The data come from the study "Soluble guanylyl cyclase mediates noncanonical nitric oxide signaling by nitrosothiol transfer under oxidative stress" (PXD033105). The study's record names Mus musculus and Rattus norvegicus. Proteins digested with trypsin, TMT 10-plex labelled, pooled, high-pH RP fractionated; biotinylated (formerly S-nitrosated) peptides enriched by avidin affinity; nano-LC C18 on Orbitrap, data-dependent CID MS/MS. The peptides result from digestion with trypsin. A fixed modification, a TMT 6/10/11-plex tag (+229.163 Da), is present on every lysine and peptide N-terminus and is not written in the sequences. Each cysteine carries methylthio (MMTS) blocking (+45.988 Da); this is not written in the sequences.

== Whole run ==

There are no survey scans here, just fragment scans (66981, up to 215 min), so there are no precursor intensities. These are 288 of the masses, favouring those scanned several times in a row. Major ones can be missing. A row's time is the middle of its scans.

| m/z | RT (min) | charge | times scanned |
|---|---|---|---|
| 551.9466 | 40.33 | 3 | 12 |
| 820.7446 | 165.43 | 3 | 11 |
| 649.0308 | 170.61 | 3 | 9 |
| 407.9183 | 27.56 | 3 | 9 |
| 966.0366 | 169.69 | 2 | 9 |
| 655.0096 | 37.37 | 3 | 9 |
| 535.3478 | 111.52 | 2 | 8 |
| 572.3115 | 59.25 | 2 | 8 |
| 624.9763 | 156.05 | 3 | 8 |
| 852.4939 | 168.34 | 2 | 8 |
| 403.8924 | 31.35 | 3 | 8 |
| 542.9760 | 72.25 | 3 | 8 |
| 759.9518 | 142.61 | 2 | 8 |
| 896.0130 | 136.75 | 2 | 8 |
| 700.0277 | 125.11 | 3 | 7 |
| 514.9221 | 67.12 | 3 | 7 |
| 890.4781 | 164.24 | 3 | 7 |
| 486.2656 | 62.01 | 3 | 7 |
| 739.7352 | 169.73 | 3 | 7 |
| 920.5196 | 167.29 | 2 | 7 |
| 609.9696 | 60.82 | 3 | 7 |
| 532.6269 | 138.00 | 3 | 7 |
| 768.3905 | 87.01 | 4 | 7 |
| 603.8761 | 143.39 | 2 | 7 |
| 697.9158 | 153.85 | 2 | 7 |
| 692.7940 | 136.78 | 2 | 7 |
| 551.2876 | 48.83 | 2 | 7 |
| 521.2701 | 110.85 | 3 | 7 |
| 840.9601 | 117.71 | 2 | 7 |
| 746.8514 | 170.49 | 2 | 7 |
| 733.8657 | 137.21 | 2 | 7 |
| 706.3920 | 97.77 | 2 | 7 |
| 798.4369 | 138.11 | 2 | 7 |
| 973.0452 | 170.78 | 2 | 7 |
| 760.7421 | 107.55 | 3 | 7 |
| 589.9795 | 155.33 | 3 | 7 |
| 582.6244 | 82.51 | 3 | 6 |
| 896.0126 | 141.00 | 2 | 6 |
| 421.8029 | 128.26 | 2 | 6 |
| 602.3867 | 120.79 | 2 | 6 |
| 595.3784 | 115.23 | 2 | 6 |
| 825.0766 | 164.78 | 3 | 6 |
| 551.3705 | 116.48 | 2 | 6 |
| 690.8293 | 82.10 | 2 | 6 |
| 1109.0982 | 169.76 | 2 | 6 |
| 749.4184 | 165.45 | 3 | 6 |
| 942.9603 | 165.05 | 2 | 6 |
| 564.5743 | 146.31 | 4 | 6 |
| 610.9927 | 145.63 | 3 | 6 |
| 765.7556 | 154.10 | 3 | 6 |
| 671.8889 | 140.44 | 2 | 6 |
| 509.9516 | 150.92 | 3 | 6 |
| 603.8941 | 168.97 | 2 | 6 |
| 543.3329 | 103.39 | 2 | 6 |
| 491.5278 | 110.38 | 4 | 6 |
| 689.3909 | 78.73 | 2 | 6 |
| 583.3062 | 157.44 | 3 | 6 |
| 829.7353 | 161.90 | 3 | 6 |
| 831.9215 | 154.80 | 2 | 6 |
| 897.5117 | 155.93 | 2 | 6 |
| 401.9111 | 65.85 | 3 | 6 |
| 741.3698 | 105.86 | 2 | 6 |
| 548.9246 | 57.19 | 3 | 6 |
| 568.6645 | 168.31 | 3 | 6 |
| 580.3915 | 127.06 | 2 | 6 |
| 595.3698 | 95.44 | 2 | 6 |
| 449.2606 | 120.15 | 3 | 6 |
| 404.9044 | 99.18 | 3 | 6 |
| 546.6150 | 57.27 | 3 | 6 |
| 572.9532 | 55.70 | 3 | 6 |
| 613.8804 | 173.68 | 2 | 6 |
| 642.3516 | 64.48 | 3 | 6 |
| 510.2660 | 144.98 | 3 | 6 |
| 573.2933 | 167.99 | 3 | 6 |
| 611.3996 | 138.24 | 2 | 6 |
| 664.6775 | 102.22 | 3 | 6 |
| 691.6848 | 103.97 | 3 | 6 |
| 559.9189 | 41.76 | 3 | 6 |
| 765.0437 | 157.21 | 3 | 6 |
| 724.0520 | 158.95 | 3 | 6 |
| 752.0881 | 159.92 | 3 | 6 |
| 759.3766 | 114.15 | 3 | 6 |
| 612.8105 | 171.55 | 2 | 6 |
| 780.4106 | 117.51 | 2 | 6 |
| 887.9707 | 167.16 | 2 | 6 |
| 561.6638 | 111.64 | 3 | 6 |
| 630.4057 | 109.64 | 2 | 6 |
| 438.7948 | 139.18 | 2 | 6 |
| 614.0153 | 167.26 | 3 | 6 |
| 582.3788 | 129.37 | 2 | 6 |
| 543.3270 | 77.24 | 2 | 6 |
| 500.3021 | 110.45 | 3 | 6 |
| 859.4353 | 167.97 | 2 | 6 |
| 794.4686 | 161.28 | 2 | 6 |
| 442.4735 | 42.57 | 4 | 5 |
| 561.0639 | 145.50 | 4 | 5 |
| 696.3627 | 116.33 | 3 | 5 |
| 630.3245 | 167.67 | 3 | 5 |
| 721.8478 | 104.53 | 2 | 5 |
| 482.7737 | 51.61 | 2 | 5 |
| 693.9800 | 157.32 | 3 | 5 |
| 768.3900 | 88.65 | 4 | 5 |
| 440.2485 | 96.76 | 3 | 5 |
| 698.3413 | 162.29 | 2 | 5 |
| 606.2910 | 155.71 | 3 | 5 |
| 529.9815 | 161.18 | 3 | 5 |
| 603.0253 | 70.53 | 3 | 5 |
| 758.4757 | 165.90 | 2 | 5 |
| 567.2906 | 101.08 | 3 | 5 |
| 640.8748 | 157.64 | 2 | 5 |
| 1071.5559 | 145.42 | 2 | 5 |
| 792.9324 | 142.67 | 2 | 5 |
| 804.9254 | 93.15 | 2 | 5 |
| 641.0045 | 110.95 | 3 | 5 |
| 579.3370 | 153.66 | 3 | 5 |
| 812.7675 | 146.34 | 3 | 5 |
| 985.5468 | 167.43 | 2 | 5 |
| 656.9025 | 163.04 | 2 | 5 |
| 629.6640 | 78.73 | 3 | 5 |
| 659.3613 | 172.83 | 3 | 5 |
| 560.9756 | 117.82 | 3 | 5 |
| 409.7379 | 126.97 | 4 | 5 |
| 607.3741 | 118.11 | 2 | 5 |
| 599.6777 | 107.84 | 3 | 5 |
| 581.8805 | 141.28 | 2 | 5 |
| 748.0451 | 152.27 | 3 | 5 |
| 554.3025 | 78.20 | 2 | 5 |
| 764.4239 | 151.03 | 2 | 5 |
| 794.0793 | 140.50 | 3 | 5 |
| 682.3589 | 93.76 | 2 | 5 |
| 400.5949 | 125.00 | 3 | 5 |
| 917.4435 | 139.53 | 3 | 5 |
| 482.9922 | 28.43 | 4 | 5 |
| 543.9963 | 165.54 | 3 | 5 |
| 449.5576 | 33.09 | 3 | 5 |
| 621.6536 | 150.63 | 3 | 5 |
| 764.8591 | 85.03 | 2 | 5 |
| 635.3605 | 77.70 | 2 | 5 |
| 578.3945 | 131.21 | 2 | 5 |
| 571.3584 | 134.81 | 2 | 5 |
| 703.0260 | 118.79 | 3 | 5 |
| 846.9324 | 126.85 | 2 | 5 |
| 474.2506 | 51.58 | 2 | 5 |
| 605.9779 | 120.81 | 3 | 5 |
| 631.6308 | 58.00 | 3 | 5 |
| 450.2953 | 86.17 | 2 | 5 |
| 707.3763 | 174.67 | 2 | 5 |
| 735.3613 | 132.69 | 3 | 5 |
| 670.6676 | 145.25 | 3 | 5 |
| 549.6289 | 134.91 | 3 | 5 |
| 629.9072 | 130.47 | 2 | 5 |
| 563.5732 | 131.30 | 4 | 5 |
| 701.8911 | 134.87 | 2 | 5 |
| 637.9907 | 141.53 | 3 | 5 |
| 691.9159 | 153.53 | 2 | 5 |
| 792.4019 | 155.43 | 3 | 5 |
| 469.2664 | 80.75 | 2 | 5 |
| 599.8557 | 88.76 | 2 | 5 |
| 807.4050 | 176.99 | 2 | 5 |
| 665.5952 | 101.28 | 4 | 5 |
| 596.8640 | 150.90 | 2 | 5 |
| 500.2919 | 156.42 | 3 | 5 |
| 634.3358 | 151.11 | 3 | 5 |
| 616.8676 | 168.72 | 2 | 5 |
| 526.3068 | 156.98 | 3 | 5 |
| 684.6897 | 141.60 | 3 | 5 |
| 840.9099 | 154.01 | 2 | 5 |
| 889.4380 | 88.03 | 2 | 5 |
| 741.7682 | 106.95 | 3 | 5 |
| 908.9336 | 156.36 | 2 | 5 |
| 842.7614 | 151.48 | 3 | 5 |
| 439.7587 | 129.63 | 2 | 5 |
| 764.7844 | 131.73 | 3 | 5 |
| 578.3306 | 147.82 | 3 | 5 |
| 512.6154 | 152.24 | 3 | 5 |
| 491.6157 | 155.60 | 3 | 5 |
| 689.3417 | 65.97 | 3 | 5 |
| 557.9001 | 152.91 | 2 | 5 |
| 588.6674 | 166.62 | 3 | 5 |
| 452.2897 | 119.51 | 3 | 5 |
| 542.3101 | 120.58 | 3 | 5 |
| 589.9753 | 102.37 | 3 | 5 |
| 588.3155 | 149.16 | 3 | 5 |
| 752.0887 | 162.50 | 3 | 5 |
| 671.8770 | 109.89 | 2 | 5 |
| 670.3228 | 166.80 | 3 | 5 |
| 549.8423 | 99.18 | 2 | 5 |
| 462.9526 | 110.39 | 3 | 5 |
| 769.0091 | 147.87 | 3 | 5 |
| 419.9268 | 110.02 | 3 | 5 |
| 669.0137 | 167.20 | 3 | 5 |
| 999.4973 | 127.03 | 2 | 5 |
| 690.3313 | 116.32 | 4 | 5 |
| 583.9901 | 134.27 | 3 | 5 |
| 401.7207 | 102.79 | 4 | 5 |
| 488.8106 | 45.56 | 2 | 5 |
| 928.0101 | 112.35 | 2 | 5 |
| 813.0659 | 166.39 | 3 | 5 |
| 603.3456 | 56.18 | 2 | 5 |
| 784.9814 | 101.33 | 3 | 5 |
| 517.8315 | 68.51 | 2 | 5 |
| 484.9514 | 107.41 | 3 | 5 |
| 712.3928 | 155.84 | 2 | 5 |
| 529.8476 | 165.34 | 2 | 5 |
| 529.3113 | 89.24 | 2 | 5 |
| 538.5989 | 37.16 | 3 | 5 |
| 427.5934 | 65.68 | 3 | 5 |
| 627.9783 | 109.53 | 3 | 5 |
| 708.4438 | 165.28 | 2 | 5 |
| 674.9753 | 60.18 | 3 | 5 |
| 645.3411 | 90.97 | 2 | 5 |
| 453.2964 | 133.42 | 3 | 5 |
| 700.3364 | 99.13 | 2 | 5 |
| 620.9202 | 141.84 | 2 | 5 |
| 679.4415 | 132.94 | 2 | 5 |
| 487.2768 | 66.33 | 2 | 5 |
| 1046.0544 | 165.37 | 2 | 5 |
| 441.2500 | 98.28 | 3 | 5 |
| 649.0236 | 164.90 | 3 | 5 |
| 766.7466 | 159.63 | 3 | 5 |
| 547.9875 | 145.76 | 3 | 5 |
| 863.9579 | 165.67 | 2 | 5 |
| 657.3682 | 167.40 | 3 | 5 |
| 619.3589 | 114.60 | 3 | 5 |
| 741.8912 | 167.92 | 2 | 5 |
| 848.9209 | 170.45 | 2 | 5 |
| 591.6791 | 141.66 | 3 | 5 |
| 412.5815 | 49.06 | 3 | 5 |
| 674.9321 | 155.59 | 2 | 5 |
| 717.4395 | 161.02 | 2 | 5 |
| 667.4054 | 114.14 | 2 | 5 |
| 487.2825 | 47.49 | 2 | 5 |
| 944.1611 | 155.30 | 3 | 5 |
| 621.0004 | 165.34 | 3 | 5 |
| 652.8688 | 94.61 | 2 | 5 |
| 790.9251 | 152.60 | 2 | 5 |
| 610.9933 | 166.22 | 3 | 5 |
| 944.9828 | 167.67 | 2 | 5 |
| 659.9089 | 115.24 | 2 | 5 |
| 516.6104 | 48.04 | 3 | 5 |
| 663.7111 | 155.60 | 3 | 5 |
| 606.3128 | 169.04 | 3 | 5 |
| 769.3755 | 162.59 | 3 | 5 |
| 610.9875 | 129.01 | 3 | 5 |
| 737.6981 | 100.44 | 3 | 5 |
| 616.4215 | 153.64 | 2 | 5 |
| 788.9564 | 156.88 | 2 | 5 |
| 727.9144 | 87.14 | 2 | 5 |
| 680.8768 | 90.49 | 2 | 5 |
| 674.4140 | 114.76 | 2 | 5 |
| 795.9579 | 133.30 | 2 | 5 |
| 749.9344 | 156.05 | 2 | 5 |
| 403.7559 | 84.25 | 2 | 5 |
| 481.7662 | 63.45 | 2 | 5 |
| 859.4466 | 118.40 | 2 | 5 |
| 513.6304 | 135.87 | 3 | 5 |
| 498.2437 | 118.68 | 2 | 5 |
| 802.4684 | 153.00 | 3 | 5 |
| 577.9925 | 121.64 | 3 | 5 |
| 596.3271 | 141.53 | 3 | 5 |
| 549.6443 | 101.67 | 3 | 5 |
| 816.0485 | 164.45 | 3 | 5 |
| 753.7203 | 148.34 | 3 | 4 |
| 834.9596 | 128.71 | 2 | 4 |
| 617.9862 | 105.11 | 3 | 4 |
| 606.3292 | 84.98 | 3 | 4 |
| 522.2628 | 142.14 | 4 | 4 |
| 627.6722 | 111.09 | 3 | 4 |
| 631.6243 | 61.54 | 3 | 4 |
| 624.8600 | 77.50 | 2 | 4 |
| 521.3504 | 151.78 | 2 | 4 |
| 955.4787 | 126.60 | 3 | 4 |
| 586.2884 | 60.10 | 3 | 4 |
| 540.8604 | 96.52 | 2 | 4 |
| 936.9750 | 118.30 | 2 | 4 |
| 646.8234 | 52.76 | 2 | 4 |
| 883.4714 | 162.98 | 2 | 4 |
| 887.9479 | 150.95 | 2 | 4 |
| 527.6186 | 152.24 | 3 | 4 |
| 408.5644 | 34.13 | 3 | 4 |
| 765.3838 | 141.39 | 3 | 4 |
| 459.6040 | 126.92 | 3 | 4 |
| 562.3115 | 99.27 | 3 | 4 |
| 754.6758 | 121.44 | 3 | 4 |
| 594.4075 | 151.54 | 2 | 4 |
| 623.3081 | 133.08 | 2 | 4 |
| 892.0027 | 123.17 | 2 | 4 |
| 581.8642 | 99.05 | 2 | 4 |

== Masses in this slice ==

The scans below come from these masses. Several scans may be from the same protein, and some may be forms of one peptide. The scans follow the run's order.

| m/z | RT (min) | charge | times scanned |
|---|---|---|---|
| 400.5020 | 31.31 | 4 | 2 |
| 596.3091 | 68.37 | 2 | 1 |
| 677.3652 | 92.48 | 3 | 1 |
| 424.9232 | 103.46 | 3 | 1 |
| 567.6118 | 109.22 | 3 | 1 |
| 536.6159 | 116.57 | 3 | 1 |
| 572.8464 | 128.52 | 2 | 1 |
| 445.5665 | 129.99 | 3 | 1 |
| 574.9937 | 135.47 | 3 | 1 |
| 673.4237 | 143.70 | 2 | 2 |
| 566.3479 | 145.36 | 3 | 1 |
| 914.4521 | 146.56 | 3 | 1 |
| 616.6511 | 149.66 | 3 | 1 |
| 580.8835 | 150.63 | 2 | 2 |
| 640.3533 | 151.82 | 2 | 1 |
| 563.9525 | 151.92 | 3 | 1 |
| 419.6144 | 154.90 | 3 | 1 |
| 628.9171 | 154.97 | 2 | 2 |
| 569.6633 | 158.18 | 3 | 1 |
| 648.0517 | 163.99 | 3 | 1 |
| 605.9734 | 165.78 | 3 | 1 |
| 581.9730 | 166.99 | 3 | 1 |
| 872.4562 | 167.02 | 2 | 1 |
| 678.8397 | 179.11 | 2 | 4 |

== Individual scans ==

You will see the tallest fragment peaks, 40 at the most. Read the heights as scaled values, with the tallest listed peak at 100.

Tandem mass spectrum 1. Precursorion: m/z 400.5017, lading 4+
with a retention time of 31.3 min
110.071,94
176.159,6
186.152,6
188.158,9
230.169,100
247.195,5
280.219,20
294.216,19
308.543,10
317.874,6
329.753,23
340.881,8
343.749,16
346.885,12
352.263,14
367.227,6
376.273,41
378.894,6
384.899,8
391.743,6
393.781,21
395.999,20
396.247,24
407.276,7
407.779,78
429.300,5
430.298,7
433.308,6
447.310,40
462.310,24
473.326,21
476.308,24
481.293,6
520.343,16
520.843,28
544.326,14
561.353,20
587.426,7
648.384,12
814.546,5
Interpreted peaks:
y1 +K: 376.273
y2 +A: 447.310
y3 +N: 561.353
y4 +S: 648.384
b1 +K: 587.426
b1^2: 294.216
b2^2 +V: 343.749
b3 +Q: 814.546
b3^2: 407.779
b4^2 +H: 476.308
b4^3: 317.874
b5^3 +S: 346.885
b6^3 +N: 384.899
y2-H2O: 429.300
y3-NH3: 544.326
p-H2O^4: 395.999
p-NH3^4: 396.247
H immonium: 110.071
whole tag: 230.169
Proposed peptides: {"KVQHSNAK": "99%"}

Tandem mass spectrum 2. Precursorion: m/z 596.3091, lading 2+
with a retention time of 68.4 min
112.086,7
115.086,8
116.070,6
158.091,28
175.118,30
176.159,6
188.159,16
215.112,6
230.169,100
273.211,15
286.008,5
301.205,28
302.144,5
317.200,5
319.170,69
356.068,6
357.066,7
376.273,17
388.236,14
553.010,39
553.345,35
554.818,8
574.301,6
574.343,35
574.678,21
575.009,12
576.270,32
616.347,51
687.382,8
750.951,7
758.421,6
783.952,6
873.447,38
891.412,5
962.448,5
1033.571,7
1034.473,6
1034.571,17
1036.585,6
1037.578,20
Interpreted peaks:
y1 +R: 175.118
y3 +SG: 319.170
y6 +AAD: 576.270
y9 +SLD: 891.412
b1 +A: 301.205
b2 +S: 388.236
b4 +LD: 616.347
b5 +A: 687.382
b6 +A: 758.421
b7 +D: 873.447
y1-NH3: 158.091
y2-NH3: 215.112
y3-NH3: 302.144
a1: 273.211
R-NH3 immonium: 112.086
whole tag: 230.169
Proposed peptides: {"ASLDAADSGR": "99%"}

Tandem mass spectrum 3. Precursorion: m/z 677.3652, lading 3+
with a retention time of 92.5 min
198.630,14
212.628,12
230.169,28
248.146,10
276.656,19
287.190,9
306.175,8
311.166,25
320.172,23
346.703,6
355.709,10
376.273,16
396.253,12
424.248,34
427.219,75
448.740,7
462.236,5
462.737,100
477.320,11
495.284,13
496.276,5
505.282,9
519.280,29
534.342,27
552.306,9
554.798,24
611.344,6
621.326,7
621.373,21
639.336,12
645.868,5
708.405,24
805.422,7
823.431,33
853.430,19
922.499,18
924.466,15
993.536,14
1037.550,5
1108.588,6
Interpreted peaks:
y1 +K: 376.273
y2 +T: 477.320
y3 +G: 534.342
y4 +S: 621.373
y5 +S: 708.405
y6 +D: 823.431
y7 +V: 922.499
y8 +A: 993.536
b1 +G: 287.190
b2 +H: 424.248
b2^2: 212.628
b3 +A: 495.284
b3^2: 248.146
b4 +G: 552.306
b4^2: 276.656
b5 +S: 639.336
b5^2: 320.172
b7 +VD: 853.430
b7^2: 427.219
b8 +A: 924.466
b8^2: 462.737
b9 +I: 1037.550
b9^2: 519.280
b10 +A: 1108.588
b10^2: 554.798
y6-H2O: 805.422
b5-H2O: 621.326
b5-H2O^2: 311.166
a2: 396.253
a5: 611.344
whole tag: 230.169
Proposed peptides: {"GHAGSVDAIAVDSSGTK": "99%"}

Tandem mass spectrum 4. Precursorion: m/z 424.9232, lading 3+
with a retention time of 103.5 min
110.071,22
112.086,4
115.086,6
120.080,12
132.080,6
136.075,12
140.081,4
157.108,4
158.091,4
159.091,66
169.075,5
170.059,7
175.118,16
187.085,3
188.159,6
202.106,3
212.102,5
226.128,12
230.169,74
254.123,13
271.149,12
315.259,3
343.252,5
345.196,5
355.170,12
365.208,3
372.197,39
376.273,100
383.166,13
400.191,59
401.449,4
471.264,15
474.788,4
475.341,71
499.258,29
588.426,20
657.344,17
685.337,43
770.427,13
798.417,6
Interpreted peaks:
y1 +K: 376.273
y2 +V: 475.341
y3 +I: 588.426
b1 +D: 345.196
b4 +NEP: 685.337
b5 +I: 798.417
a5: 770.427
whole tag: 230.169
Proposed peptides: {"DNEPIVK": "90%"}

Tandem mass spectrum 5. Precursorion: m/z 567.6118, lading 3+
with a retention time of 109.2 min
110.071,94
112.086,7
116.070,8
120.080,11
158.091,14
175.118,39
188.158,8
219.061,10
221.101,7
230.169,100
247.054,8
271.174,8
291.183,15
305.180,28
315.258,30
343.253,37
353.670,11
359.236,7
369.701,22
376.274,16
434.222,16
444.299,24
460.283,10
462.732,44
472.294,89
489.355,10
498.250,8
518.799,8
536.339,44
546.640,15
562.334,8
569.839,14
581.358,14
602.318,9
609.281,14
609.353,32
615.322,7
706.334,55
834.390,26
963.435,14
Interpreted peaks:
y1 +R: 175.118
y3 +AI: 359.236
y4 +T: 460.283
y5 +C: 609.281
y6 +P: 706.334
y6^2: 353.670
y8 +GA: 834.390
y9 +E: 963.435
b1 +L: 343.253
b2 +E: 472.294
b3 +H: 609.353
b3^2: 305.180
b4^2 +E: 369.701
b5^2 +E: 434.222
b6^2 +G: 462.732
b7^2 +A: 498.250
y1-NH3: 158.091
y2-NH3: 271.174
a1: 315.258
a2: 444.299
a3: 581.358
PC-CO internal: 219.061
PC internal: 247.054
H immonium: 110.071
R-NH3 immonium: 112.086
whole tag: 230.169
Proposed peptides: {"LEHEEGAPCTAIR": "99%"}

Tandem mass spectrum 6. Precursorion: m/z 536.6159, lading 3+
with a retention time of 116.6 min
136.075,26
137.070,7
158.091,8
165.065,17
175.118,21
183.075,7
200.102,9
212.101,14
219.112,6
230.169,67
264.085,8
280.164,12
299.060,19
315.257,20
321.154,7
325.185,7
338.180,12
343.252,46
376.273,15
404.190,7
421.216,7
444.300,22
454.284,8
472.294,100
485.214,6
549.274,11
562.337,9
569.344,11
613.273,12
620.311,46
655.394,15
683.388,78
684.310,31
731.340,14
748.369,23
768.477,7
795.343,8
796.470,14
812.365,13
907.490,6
Interpreted peaks:
y1 +R: 175.118
y2 +Y: 338.180
y3 +M(+15.99): 485.214
y4 +Q: 613.273
y5 +A: 684.310
y6 +Q: 812.365
b1 +L: 343.252
b2 +E: 472.294
b3 +P: 569.344
b4 +N: 683.388
b5 +L: 796.470
y1-NH3: 158.091
y2-NH3: 321.154
y3-CH4SO: 421.216
y4-CH4SO: 549.274
y5-CH4SO: 620.311
y6-CH4SO: 748.369
y6-NH3: 795.343
b2-H2O: 454.284
a1: 315.257
a2: 444.300
a4: 655.394
a5: 768.477
QA internal: 200.102
PN internal: 212.101
PNL internal: 325.185
Y immonium: 136.075
whole tag: 230.169
Proposed peptides: {"LEPNLQAQM(+15.99)YR": "99%"}

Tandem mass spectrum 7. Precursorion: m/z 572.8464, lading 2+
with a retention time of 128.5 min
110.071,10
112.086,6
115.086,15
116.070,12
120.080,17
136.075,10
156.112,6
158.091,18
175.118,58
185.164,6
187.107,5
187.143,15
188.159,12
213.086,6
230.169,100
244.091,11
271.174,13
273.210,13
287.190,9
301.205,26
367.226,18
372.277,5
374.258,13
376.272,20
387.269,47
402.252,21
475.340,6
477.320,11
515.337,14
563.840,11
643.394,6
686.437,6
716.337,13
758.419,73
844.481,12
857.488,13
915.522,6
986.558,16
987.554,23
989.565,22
Interpreted peaks:
y1 +R: 175.118
y3 +VL: 387.269
y7: 844.481
b1 +A: 301.205
b2 +T: 402.252
b3 +I: 515.337
b4 +Q: 643.394
b5 +D: 758.419
b6 +V: 857.488
y1-NH3: 158.091
y2-NH3: 271.174
a1: 273.210
a2: 374.258
p-H2O^2: 563.840
QD internal: 244.091
R-NH3 immonium: 112.086
whole tag: 230.169
Proposed peptides: {"ATIQDVLR": "50%", "ATLQDVIR": "50%"}
I/L variants: identical fragment masses.

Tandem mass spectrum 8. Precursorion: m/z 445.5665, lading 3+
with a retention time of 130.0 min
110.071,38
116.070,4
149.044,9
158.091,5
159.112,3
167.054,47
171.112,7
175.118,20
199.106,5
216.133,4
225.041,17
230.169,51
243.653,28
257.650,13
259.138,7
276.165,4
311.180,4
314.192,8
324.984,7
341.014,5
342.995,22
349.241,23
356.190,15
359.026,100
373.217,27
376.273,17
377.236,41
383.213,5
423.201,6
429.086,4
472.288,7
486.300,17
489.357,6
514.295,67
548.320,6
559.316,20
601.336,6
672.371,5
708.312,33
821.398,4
Interpreted peaks:
y1 +R: 175.118
y2 +T: 276.165
y3 +P: 373.217
y4 +V: 472.288
y5 +S: 559.316
y6 +C: 708.312
y7 +L: 821.398
b1 +F: 377.236
b2 +H: 514.295
b2^2: 257.650
b3^2 +L: 314.192
y1-NH3: 158.091
y2-NH3: 259.138
y3-NH3: 356.190
b5-H2O^2: 423.201
a1: 349.241
a2: 486.300
PT-CO internal: 171.112
PT internal: 199.106
H immonium: 110.071
whole tag: 230.169
Proposed peptides: {"FHLCSVPTR": "99%"}

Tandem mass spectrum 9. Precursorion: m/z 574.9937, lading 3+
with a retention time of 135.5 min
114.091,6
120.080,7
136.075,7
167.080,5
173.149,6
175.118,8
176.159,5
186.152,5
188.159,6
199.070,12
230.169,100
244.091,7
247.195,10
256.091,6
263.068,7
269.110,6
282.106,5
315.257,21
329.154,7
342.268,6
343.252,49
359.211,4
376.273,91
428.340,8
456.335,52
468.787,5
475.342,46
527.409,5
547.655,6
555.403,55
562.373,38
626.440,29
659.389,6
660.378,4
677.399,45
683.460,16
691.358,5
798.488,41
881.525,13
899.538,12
Interpreted peaks:
y1 +K: 376.273
y2 +V: 475.342
y3 +S: 562.373
y4 +D: 677.399
b1 +I: 343.252
b2 +L: 456.335
b3 +V: 555.403
b4 +A: 626.440
b5 +G: 683.460
b6 +D: 798.488
b7 +T: 899.538
y4-H2O: 659.389
y4-NH3: 660.378
b7-H2O: 881.525
a1: 315.257
a2: 428.340
a3: 527.409
AGD internal: 244.091
M(+15.99)D internal: 263.068
whole tag: 230.169
Proposed peptides: {"ILVAGDTM(+15.99)DSVK": "99%"}

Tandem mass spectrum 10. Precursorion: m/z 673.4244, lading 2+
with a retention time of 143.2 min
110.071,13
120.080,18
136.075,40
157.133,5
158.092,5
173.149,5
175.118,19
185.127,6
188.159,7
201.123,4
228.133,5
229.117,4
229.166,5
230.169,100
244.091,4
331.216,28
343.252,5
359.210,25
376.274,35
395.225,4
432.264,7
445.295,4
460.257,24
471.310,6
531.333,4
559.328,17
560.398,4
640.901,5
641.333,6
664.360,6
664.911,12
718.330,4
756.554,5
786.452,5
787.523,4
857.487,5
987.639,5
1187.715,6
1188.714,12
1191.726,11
Interpreted peaks:
y1 +K: 376.274
y3 +AL: 560.398
y5 +IN: 787.523
y7 +TV: 987.639
b1 +E: 359.210
b2 +T: 460.257
b3 +V: 559.328
b5 +IN: 786.452
b6 +A: 857.487
a1: 331.216
a2: 432.264
a3: 531.333
p-NH3^2: 664.911
whole tag: 230.169
Proposed peptides: {"ETVINALK": "70%", "ETVLNALK": "30%"}
I/L variants: identical fragment masses.

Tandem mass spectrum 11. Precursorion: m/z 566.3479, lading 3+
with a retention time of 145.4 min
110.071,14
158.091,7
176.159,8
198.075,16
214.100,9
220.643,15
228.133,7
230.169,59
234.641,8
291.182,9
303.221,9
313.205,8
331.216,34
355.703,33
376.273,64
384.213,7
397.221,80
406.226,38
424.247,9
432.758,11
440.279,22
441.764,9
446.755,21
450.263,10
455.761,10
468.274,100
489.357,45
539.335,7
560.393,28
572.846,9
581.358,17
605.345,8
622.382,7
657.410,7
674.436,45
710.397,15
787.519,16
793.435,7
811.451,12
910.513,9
Interpreted peaks:
y1 +K: 376.273
y2 +L: 489.357
y3 +A: 560.393
y4 +N: 674.436
y5 +I: 787.519
b1 +T: 331.216
b2 +H: 468.274
b2^2: 234.641
b3 +I: 581.358
b3^2: 291.182
b4 +E: 710.397
b4^2: 355.703
b5 +T: 811.451
b5^2: 406.226
b6 +V: 910.513
b6^2: 455.761
y4-NH3: 657.410
b2-H2O: 450.263
b5-H2O: 793.435
b5-H2O^2: 397.221
b6-H2O^2: 446.755
a1: 303.221
a2: 440.279
IN internal: 228.133
H immonium: 110.071
whole tag: 230.169
Proposed peptides: {"THIETVINALK": "99%"}

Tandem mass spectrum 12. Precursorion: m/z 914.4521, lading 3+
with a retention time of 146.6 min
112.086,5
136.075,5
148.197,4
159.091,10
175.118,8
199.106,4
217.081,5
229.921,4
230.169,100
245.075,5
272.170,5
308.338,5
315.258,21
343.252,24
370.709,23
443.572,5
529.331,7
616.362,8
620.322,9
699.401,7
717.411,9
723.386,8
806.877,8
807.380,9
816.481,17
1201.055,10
Interpreted peaks:
y1 +R: 175.118
y2 +P: 272.170
y6^2: 370.709
y10^2: 620.322
y13^2 +EED: 806.877
b1 +I: 343.252
b2 +W: 529.331
b3 +S: 616.362
b4 +T: 717.411
b5 +V: 816.481
y6-NH3: 723.386
b4-H2O: 699.401
a1: 315.258
PT internal: 199.106
TD internal: 217.081
DE internal: 245.075
R-NH3 immonium: 112.086
W immonium: 159.091
whole tag: 230.169
y13^2 isotope: 807.380
Proposed peptides: {"IWSTVPTDEEDEIQEPTNRPR": "99%"}

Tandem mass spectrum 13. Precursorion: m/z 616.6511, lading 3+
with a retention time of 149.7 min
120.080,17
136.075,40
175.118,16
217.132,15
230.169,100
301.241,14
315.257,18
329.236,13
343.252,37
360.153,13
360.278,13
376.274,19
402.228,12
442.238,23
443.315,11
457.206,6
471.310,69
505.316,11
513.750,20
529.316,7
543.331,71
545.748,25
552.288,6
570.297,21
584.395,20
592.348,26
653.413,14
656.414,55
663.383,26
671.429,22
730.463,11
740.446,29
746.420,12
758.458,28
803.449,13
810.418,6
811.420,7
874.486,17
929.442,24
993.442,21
Interpreted peaks:
y1 +R: 175.118
y8: 993.442
y9^2 +P: 545.748
b1 +L: 343.252
b2 +Q: 471.310
b3 +I: 584.395
b4 +S: 671.429
b5 +S: 758.458
y4-CH4SO: 442.238
y5-CH4SO: 570.297
y8-CH4SO: 929.442
y9-CH4SO^2: 513.750
b4-H2O: 653.413
b5-H2O: 740.446
a1: 315.257
a2: 443.315
a5: 730.463
PFD internal: 360.153
PPFD internal: 457.206
F immonium: 120.080
whole tag: 230.169
Proposed peptides: {"LQISSPPFDQPM(+15.99)SR": "99%"}
Likely also present: VVDLM(+15.99)AYM(+15.99)ASKE, charge 3, m/z 616.33; its peaks: y2 505.316, b3 543.331, y3 592.348, b4 656.414, y4 663.383, b5 803.449, y5 810.418, b6 874.486

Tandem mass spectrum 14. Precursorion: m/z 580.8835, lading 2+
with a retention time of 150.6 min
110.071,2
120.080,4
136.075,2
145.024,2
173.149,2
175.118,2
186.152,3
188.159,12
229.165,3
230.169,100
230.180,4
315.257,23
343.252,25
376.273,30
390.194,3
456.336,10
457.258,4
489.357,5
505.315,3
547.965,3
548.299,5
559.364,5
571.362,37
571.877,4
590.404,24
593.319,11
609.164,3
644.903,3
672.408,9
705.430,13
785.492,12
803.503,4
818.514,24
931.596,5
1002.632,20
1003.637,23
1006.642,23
Interpreted peaks: -
Proposed peptides: not identified

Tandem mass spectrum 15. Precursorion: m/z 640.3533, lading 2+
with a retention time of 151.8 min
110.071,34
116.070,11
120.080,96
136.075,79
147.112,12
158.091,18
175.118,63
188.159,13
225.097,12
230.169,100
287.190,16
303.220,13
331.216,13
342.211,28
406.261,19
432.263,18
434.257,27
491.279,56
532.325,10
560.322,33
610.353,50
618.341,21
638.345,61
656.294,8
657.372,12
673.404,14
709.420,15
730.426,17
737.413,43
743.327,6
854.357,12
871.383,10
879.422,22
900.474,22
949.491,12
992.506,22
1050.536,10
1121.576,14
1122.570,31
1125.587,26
Interpreted peaks:
y1 +R: 175.118
y8: 949.491
b1 +T: 331.216
b2 +T: 432.263
b3 +Q: 560.322
b4 +I: 673.404
b5 +G: 730.426
b6 +C: 879.422
b7 +L: 992.506
y1-NH3: 158.091
a1: 303.220
a3: 532.325
whole tag: 230.169
Proposed peptides: {"TTQIGCLLR": "99%"}

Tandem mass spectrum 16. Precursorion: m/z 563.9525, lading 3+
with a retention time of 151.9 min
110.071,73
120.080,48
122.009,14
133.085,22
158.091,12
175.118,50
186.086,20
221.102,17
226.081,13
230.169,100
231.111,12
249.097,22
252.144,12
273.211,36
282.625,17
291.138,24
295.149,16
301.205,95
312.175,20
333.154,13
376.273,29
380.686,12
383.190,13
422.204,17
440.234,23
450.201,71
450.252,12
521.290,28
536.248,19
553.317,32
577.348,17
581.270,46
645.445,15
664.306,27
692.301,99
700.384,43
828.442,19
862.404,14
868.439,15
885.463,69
Interpreted peaks:
y1 +R: 175.118
y2 +H: 312.175
y3 +Q: 440.234
y4 +L: 553.317
y5 +F: 700.384
y6 +Q: 828.442
y7 +G: 885.463
b1 +A: 301.205
b2 +C: 450.201
b4 +NQ: 692.301
b6 +LG: 862.404
y1-NH3: 158.091
y2-NH3: 295.149
y7-NH3: 868.439
a1: 273.211
a2: 422.204
a3: 536.248
a4: 664.306
GQ internal: 186.086
GQF internal: 333.154
H immonium: 110.071
F immonium: 120.080
whole tag: 230.169
Proposed peptides: {"ACNQLGQFLQHR": "99%"}

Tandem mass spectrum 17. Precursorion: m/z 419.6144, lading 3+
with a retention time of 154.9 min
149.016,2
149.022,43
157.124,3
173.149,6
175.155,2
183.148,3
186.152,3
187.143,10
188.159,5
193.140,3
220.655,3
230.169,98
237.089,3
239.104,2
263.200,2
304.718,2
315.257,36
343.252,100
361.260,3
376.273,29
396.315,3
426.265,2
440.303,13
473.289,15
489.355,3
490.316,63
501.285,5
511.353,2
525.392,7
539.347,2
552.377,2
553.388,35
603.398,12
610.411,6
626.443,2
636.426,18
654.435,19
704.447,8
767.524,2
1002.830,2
Interpreted peaks:
y1 +K: 376.273
y2 +N: 490.316
y3 +L: 603.398
y4 +T: 704.447
b1 +L: 343.252
b2 +P: 440.303
b3 +I: 553.388
b4 +T: 654.435
b5 +L: 767.524
y2-NH3: 473.289
b4-H2O: 636.426
a1: 315.257
a3: 525.392
a4: 626.443
whole tag: 230.169
Proposed peptides: {"LPITLNK": "98%"}

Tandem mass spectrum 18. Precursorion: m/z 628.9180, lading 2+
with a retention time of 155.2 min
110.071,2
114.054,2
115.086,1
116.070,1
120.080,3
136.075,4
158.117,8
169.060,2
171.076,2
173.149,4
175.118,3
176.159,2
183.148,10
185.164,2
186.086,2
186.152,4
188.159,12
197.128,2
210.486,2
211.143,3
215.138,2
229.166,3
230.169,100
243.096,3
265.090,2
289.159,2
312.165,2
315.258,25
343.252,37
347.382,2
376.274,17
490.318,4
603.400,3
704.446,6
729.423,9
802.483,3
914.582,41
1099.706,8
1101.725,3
The same neutral mass as scan 17, in a different charge state and at about the same time. Shared peaks include that scan's b1, y1, y2, y3 and y4.
Interpreted peaks:
y1 +K: 376.274
y2 +N: 490.318
y3 +L: 603.400
y4 +T: 704.446
y6 +PI: 914.582
b1 +L: 343.252
a1: 315.258
whole tag: 230.169
Proposed peptides: {"LPITLNK": "95%"}

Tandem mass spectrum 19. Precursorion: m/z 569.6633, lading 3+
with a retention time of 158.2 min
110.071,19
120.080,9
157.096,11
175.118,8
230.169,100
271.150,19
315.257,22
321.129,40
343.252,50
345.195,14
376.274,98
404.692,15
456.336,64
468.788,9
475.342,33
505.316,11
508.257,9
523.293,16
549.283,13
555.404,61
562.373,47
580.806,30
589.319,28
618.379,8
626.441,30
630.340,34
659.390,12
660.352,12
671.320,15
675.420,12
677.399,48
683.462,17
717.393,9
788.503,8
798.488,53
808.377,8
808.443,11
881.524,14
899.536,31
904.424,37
Compared with scan 9, the neutral mass is about 15.99 Da lighter. Shared peaks include scan 9's b4, b5, b6, b7, y1, y2, y3 and y4.
Interpreted peaks:
y1 +K: 376.274
y2 +V: 475.342
y3 +S: 562.373
y4 +D: 677.399
y5 +M: 808.443
b1 +I: 343.252
b2 +L: 456.336
b3 +V: 555.404
b4 +A: 626.441
b5 +G: 683.462
b6 +D: 798.488
b7 +T: 899.536
y4-H2O: 659.390
b7-H2O: 881.524
a1: 315.257
whole tag: 230.169
Proposed peptides: {"ILVAGDTMDSVK": "99%"}

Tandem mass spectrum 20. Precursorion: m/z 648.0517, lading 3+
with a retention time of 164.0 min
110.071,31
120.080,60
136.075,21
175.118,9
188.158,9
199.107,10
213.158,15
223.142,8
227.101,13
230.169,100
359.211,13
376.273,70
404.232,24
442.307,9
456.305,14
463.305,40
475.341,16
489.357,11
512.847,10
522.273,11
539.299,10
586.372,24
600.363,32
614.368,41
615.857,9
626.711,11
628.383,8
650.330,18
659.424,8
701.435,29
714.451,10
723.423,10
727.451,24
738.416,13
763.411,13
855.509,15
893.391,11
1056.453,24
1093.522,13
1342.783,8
Interpreted peaks:
y1 +K: 376.273
y2 +S: 463.305
y3 +H: 600.363
b2 +SS: 404.232
b4 +PL: 614.368
b5 +I: 727.451
b6 +Q: 855.509
b10: 1342.783
a4: 586.372
H immonium: 110.071
F immonium: 120.080
whole tag: 230.169
Proposed peptides: {"SSPLIQFNLLHSK": "99%"}

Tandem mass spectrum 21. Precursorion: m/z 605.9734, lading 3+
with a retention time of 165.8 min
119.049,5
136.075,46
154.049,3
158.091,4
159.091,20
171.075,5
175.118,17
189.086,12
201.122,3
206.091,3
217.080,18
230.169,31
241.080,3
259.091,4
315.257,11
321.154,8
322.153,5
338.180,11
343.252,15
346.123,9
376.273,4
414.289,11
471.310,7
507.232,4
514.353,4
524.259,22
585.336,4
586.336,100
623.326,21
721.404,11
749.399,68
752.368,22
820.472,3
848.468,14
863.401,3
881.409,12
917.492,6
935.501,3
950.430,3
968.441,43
Interpreted peaks:
y1 +R: 175.118
y2 +Y: 338.180
y3 +W: 524.259
y4 +V: 623.326
y5 +E: 752.368
y6 +E: 881.409
y7 +S: 968.441
b1 +I: 343.252
b2 +A: 414.289
b3 +G: 471.310
b4 +D: 586.336
b5 +Y: 749.399
b6 +V: 848.468
b7 +S: 935.501
y1-NH3: 158.091
y2-NH3: 321.154
y3-NH3: 507.232
y6-H2O: 863.401
y7-H2O: 950.430
b7-H2O: 917.492
a1: 315.257
a5: 721.404
a6: 820.472
SE-CO internal: 189.086
SE internal: 217.080
EE-H2O internal: 241.080
EE internal: 259.091
SEE internal: 346.123
Y immonium: 136.075
W immonium: 159.091
whole tag: 230.169
Proposed peptides: {"IAGDYVSEEVWYR": "99%"}

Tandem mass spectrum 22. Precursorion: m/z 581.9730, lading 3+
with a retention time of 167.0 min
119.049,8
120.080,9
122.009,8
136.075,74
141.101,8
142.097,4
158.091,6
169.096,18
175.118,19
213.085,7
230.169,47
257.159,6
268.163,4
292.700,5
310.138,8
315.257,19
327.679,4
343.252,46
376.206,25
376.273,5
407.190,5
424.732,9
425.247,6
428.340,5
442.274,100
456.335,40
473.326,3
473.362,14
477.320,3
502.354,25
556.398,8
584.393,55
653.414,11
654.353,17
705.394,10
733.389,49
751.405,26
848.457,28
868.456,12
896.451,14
Interpreted peaks:
y1 +R: 175.118
y4 +PAV: 442.274
y6 +PD: 654.353
y6^2: 327.679
y7 +P: 751.405
y7^2: 376.206
y8 +P: 848.457
y8^2: 424.732
b1 +L: 343.252
b2 +L: 456.335
b3 +Q: 584.393
b4 +C: 733.389
b5 +Y: 896.451
y1-NH3: 158.091
y2-NH3: 257.159
y4-NH3: 425.247
a1: 315.257
a2: 428.340
a3: 556.398
a4: 705.394
a5: 868.456
PA-CO internal: 141.101
PA internal: 169.096
PD internal: 213.085
PAV internal: 268.163
PPD internal: 310.138
PPPD internal: 407.190
Y immonium: 136.075
whole tag: 230.169
Proposed peptides: {"LLQCYPPPDPAVR": "99%"}

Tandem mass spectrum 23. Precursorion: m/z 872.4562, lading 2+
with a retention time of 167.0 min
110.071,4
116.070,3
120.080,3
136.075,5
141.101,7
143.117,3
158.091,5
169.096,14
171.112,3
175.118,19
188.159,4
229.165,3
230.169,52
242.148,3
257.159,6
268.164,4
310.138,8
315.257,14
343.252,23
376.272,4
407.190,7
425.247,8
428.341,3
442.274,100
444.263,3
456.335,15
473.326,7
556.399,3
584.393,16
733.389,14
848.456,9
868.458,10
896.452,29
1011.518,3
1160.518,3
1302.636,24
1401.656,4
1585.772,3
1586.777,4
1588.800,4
The same neutral mass as scan 22, in a different charge state and at about the same time. Shared peaks include scan 22's b1, b2, b3, b4, b5, y1, y4 and y8.
Interpreted peaks:
y1 +R: 175.118
y4 +PAV: 442.274
y8: 848.456
y9 +Y: 1011.518
y10 +C: 1160.518
y12 +LQ: 1401.656
b1 +L: 343.252
b2 +L: 456.335
b3 +Q: 584.393
b4 +C: 733.389
b5 +Y: 896.452
b9: 1302.636
y1-NH3: 158.091
y2-NH3: 257.159
y4-NH3: 425.247
a1: 315.257
a2: 428.341
a3: 556.399
a5: 868.458
PA-CO internal: 141.101
AV-CO internal: 143.117
PA internal: 169.096
AV internal: 171.112
LQ internal: 242.148
PAV internal: 268.164
PPD internal: 310.138
PPPD internal: 407.190
Y immonium: 136.075
whole tag: 230.169
Proposed peptides: {"LLQCYPPPDPAVR": "99%"}

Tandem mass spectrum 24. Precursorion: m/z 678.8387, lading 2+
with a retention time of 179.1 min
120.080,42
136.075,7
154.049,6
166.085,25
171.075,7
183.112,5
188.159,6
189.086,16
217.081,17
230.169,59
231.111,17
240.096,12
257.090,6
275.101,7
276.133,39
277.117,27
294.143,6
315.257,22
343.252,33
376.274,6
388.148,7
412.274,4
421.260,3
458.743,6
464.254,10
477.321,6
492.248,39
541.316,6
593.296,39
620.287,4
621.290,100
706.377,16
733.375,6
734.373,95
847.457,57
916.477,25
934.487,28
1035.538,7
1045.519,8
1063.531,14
Interpreted peaks:
y1 +F: 166.085
y2 +Q: 294.143
b1 +L: 343.252
b2 +C: 492.248
b3 +E: 621.290
b4 +L: 734.373
b5 +L: 847.457
b6 +S: 934.487
b7 +E: 1063.531
y2-H2O: 276.133
y2-NH3: 277.117
b6-H2O: 916.477
b7-H2O: 1045.519
a1: 315.257
a2: 464.254
a3: 593.296
a4: 706.377
a7: 1035.538
SE-CO internal: 189.086
SE internal: 217.081
F immonium: 120.080
whole tag: 230.169
Proposed peptides: {"LCELLSEQF": "99%"}

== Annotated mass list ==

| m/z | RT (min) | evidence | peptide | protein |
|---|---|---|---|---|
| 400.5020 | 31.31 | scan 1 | KVQHSNAK | Ap2a2 (or a close relative) |
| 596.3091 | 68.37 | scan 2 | ASLDAADSGR | Rapgef2 |
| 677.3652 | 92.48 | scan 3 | GHAGSVDAIAVDSSGTK | Wdr12 |
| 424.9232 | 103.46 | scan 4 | DNEPIVK | Cdk17 |
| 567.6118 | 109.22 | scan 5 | LEHEEGAPCTAIR | Cdk17 (or a close relative) |
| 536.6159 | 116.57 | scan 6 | LEPNLQAQM(+15.99)YR | Ap2a2 |
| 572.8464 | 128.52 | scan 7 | ATIQDVLR (I or L uncertain) | Ap2a2 (or a close relative) |
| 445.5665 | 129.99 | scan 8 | FHLCSVPTR | Ap2a2 |
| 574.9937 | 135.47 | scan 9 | ILVAGDTM(+15.99)DSVK | Ap2a2 |
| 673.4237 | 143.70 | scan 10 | ETVINALK (I or L uncertain) | Ap2a2 (or a close relative) |
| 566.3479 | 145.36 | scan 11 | THIETVINALK | Ap2a2 |
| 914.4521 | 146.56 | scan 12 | IWSTVPTDEEDEIQEPTNRPR | Wdr12 |
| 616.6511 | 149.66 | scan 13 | LQISSPPFDQPM(+15.99)SR | Cdk17 |
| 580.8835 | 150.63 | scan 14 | unknown | - |
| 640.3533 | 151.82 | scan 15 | TTQIGCLLR | Ap2a2 |
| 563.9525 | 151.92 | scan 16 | ACNQLGQFLQHR | Ap2a2 (or a close relative) |
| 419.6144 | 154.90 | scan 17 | LPITLNK | Ap2a2 (or a close relative) |
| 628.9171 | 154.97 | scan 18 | LPITLNK | Ap2a2 (or a close relative) |
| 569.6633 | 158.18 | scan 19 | ILVAGDTMDSVK | Ap2a2 |
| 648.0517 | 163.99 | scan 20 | SSPLIQFNLLHSK | Ap2a2 |
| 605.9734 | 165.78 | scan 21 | IAGDYVSEEVWYR | Ap2a2 (or a close relative) |
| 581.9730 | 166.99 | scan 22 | LLQCYPPPDPAVR | Ap2a2 |
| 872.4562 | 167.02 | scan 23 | LLQCYPPPDPAVR | Ap2a2 |
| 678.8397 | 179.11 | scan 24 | LCELLSEQF | Ap2a2 |

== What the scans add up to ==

- Scans 1, 6, 7, 8, 9, 10, 11, 15, 16, 17, 18, 19, 20, 21, 22, 23 and 24: 14 peptides of AP-2 complex subunit alpha-2 (Ap2a2, P18484, Rattus norvegicus). These scans cover residues 154-165, 264-276, 298-305, 329-340, 367-377, 451-463, 516-537, 556-563, 818-824, 897-916 and 930-938 of its 938 residues. 6 of the peptides could also come from a close relative.
- Scans 3 and 12: 2 peptides of Ribosome biogenesis protein WDR12 (Wdr12, P61480, Rattus norvegicus). These scans cover residues 187-203 and 215-235 of its 423 residues.
- Scans 4, 5 and 13: 3 peptides of Cyclin-dependent kinase 17 (Cdk17, O35831, Rattus norvegicus). These scans cover residues 38-44, 161-174 and 225-237 of its 523 residues. 1 of the peptides could also come from a close relative.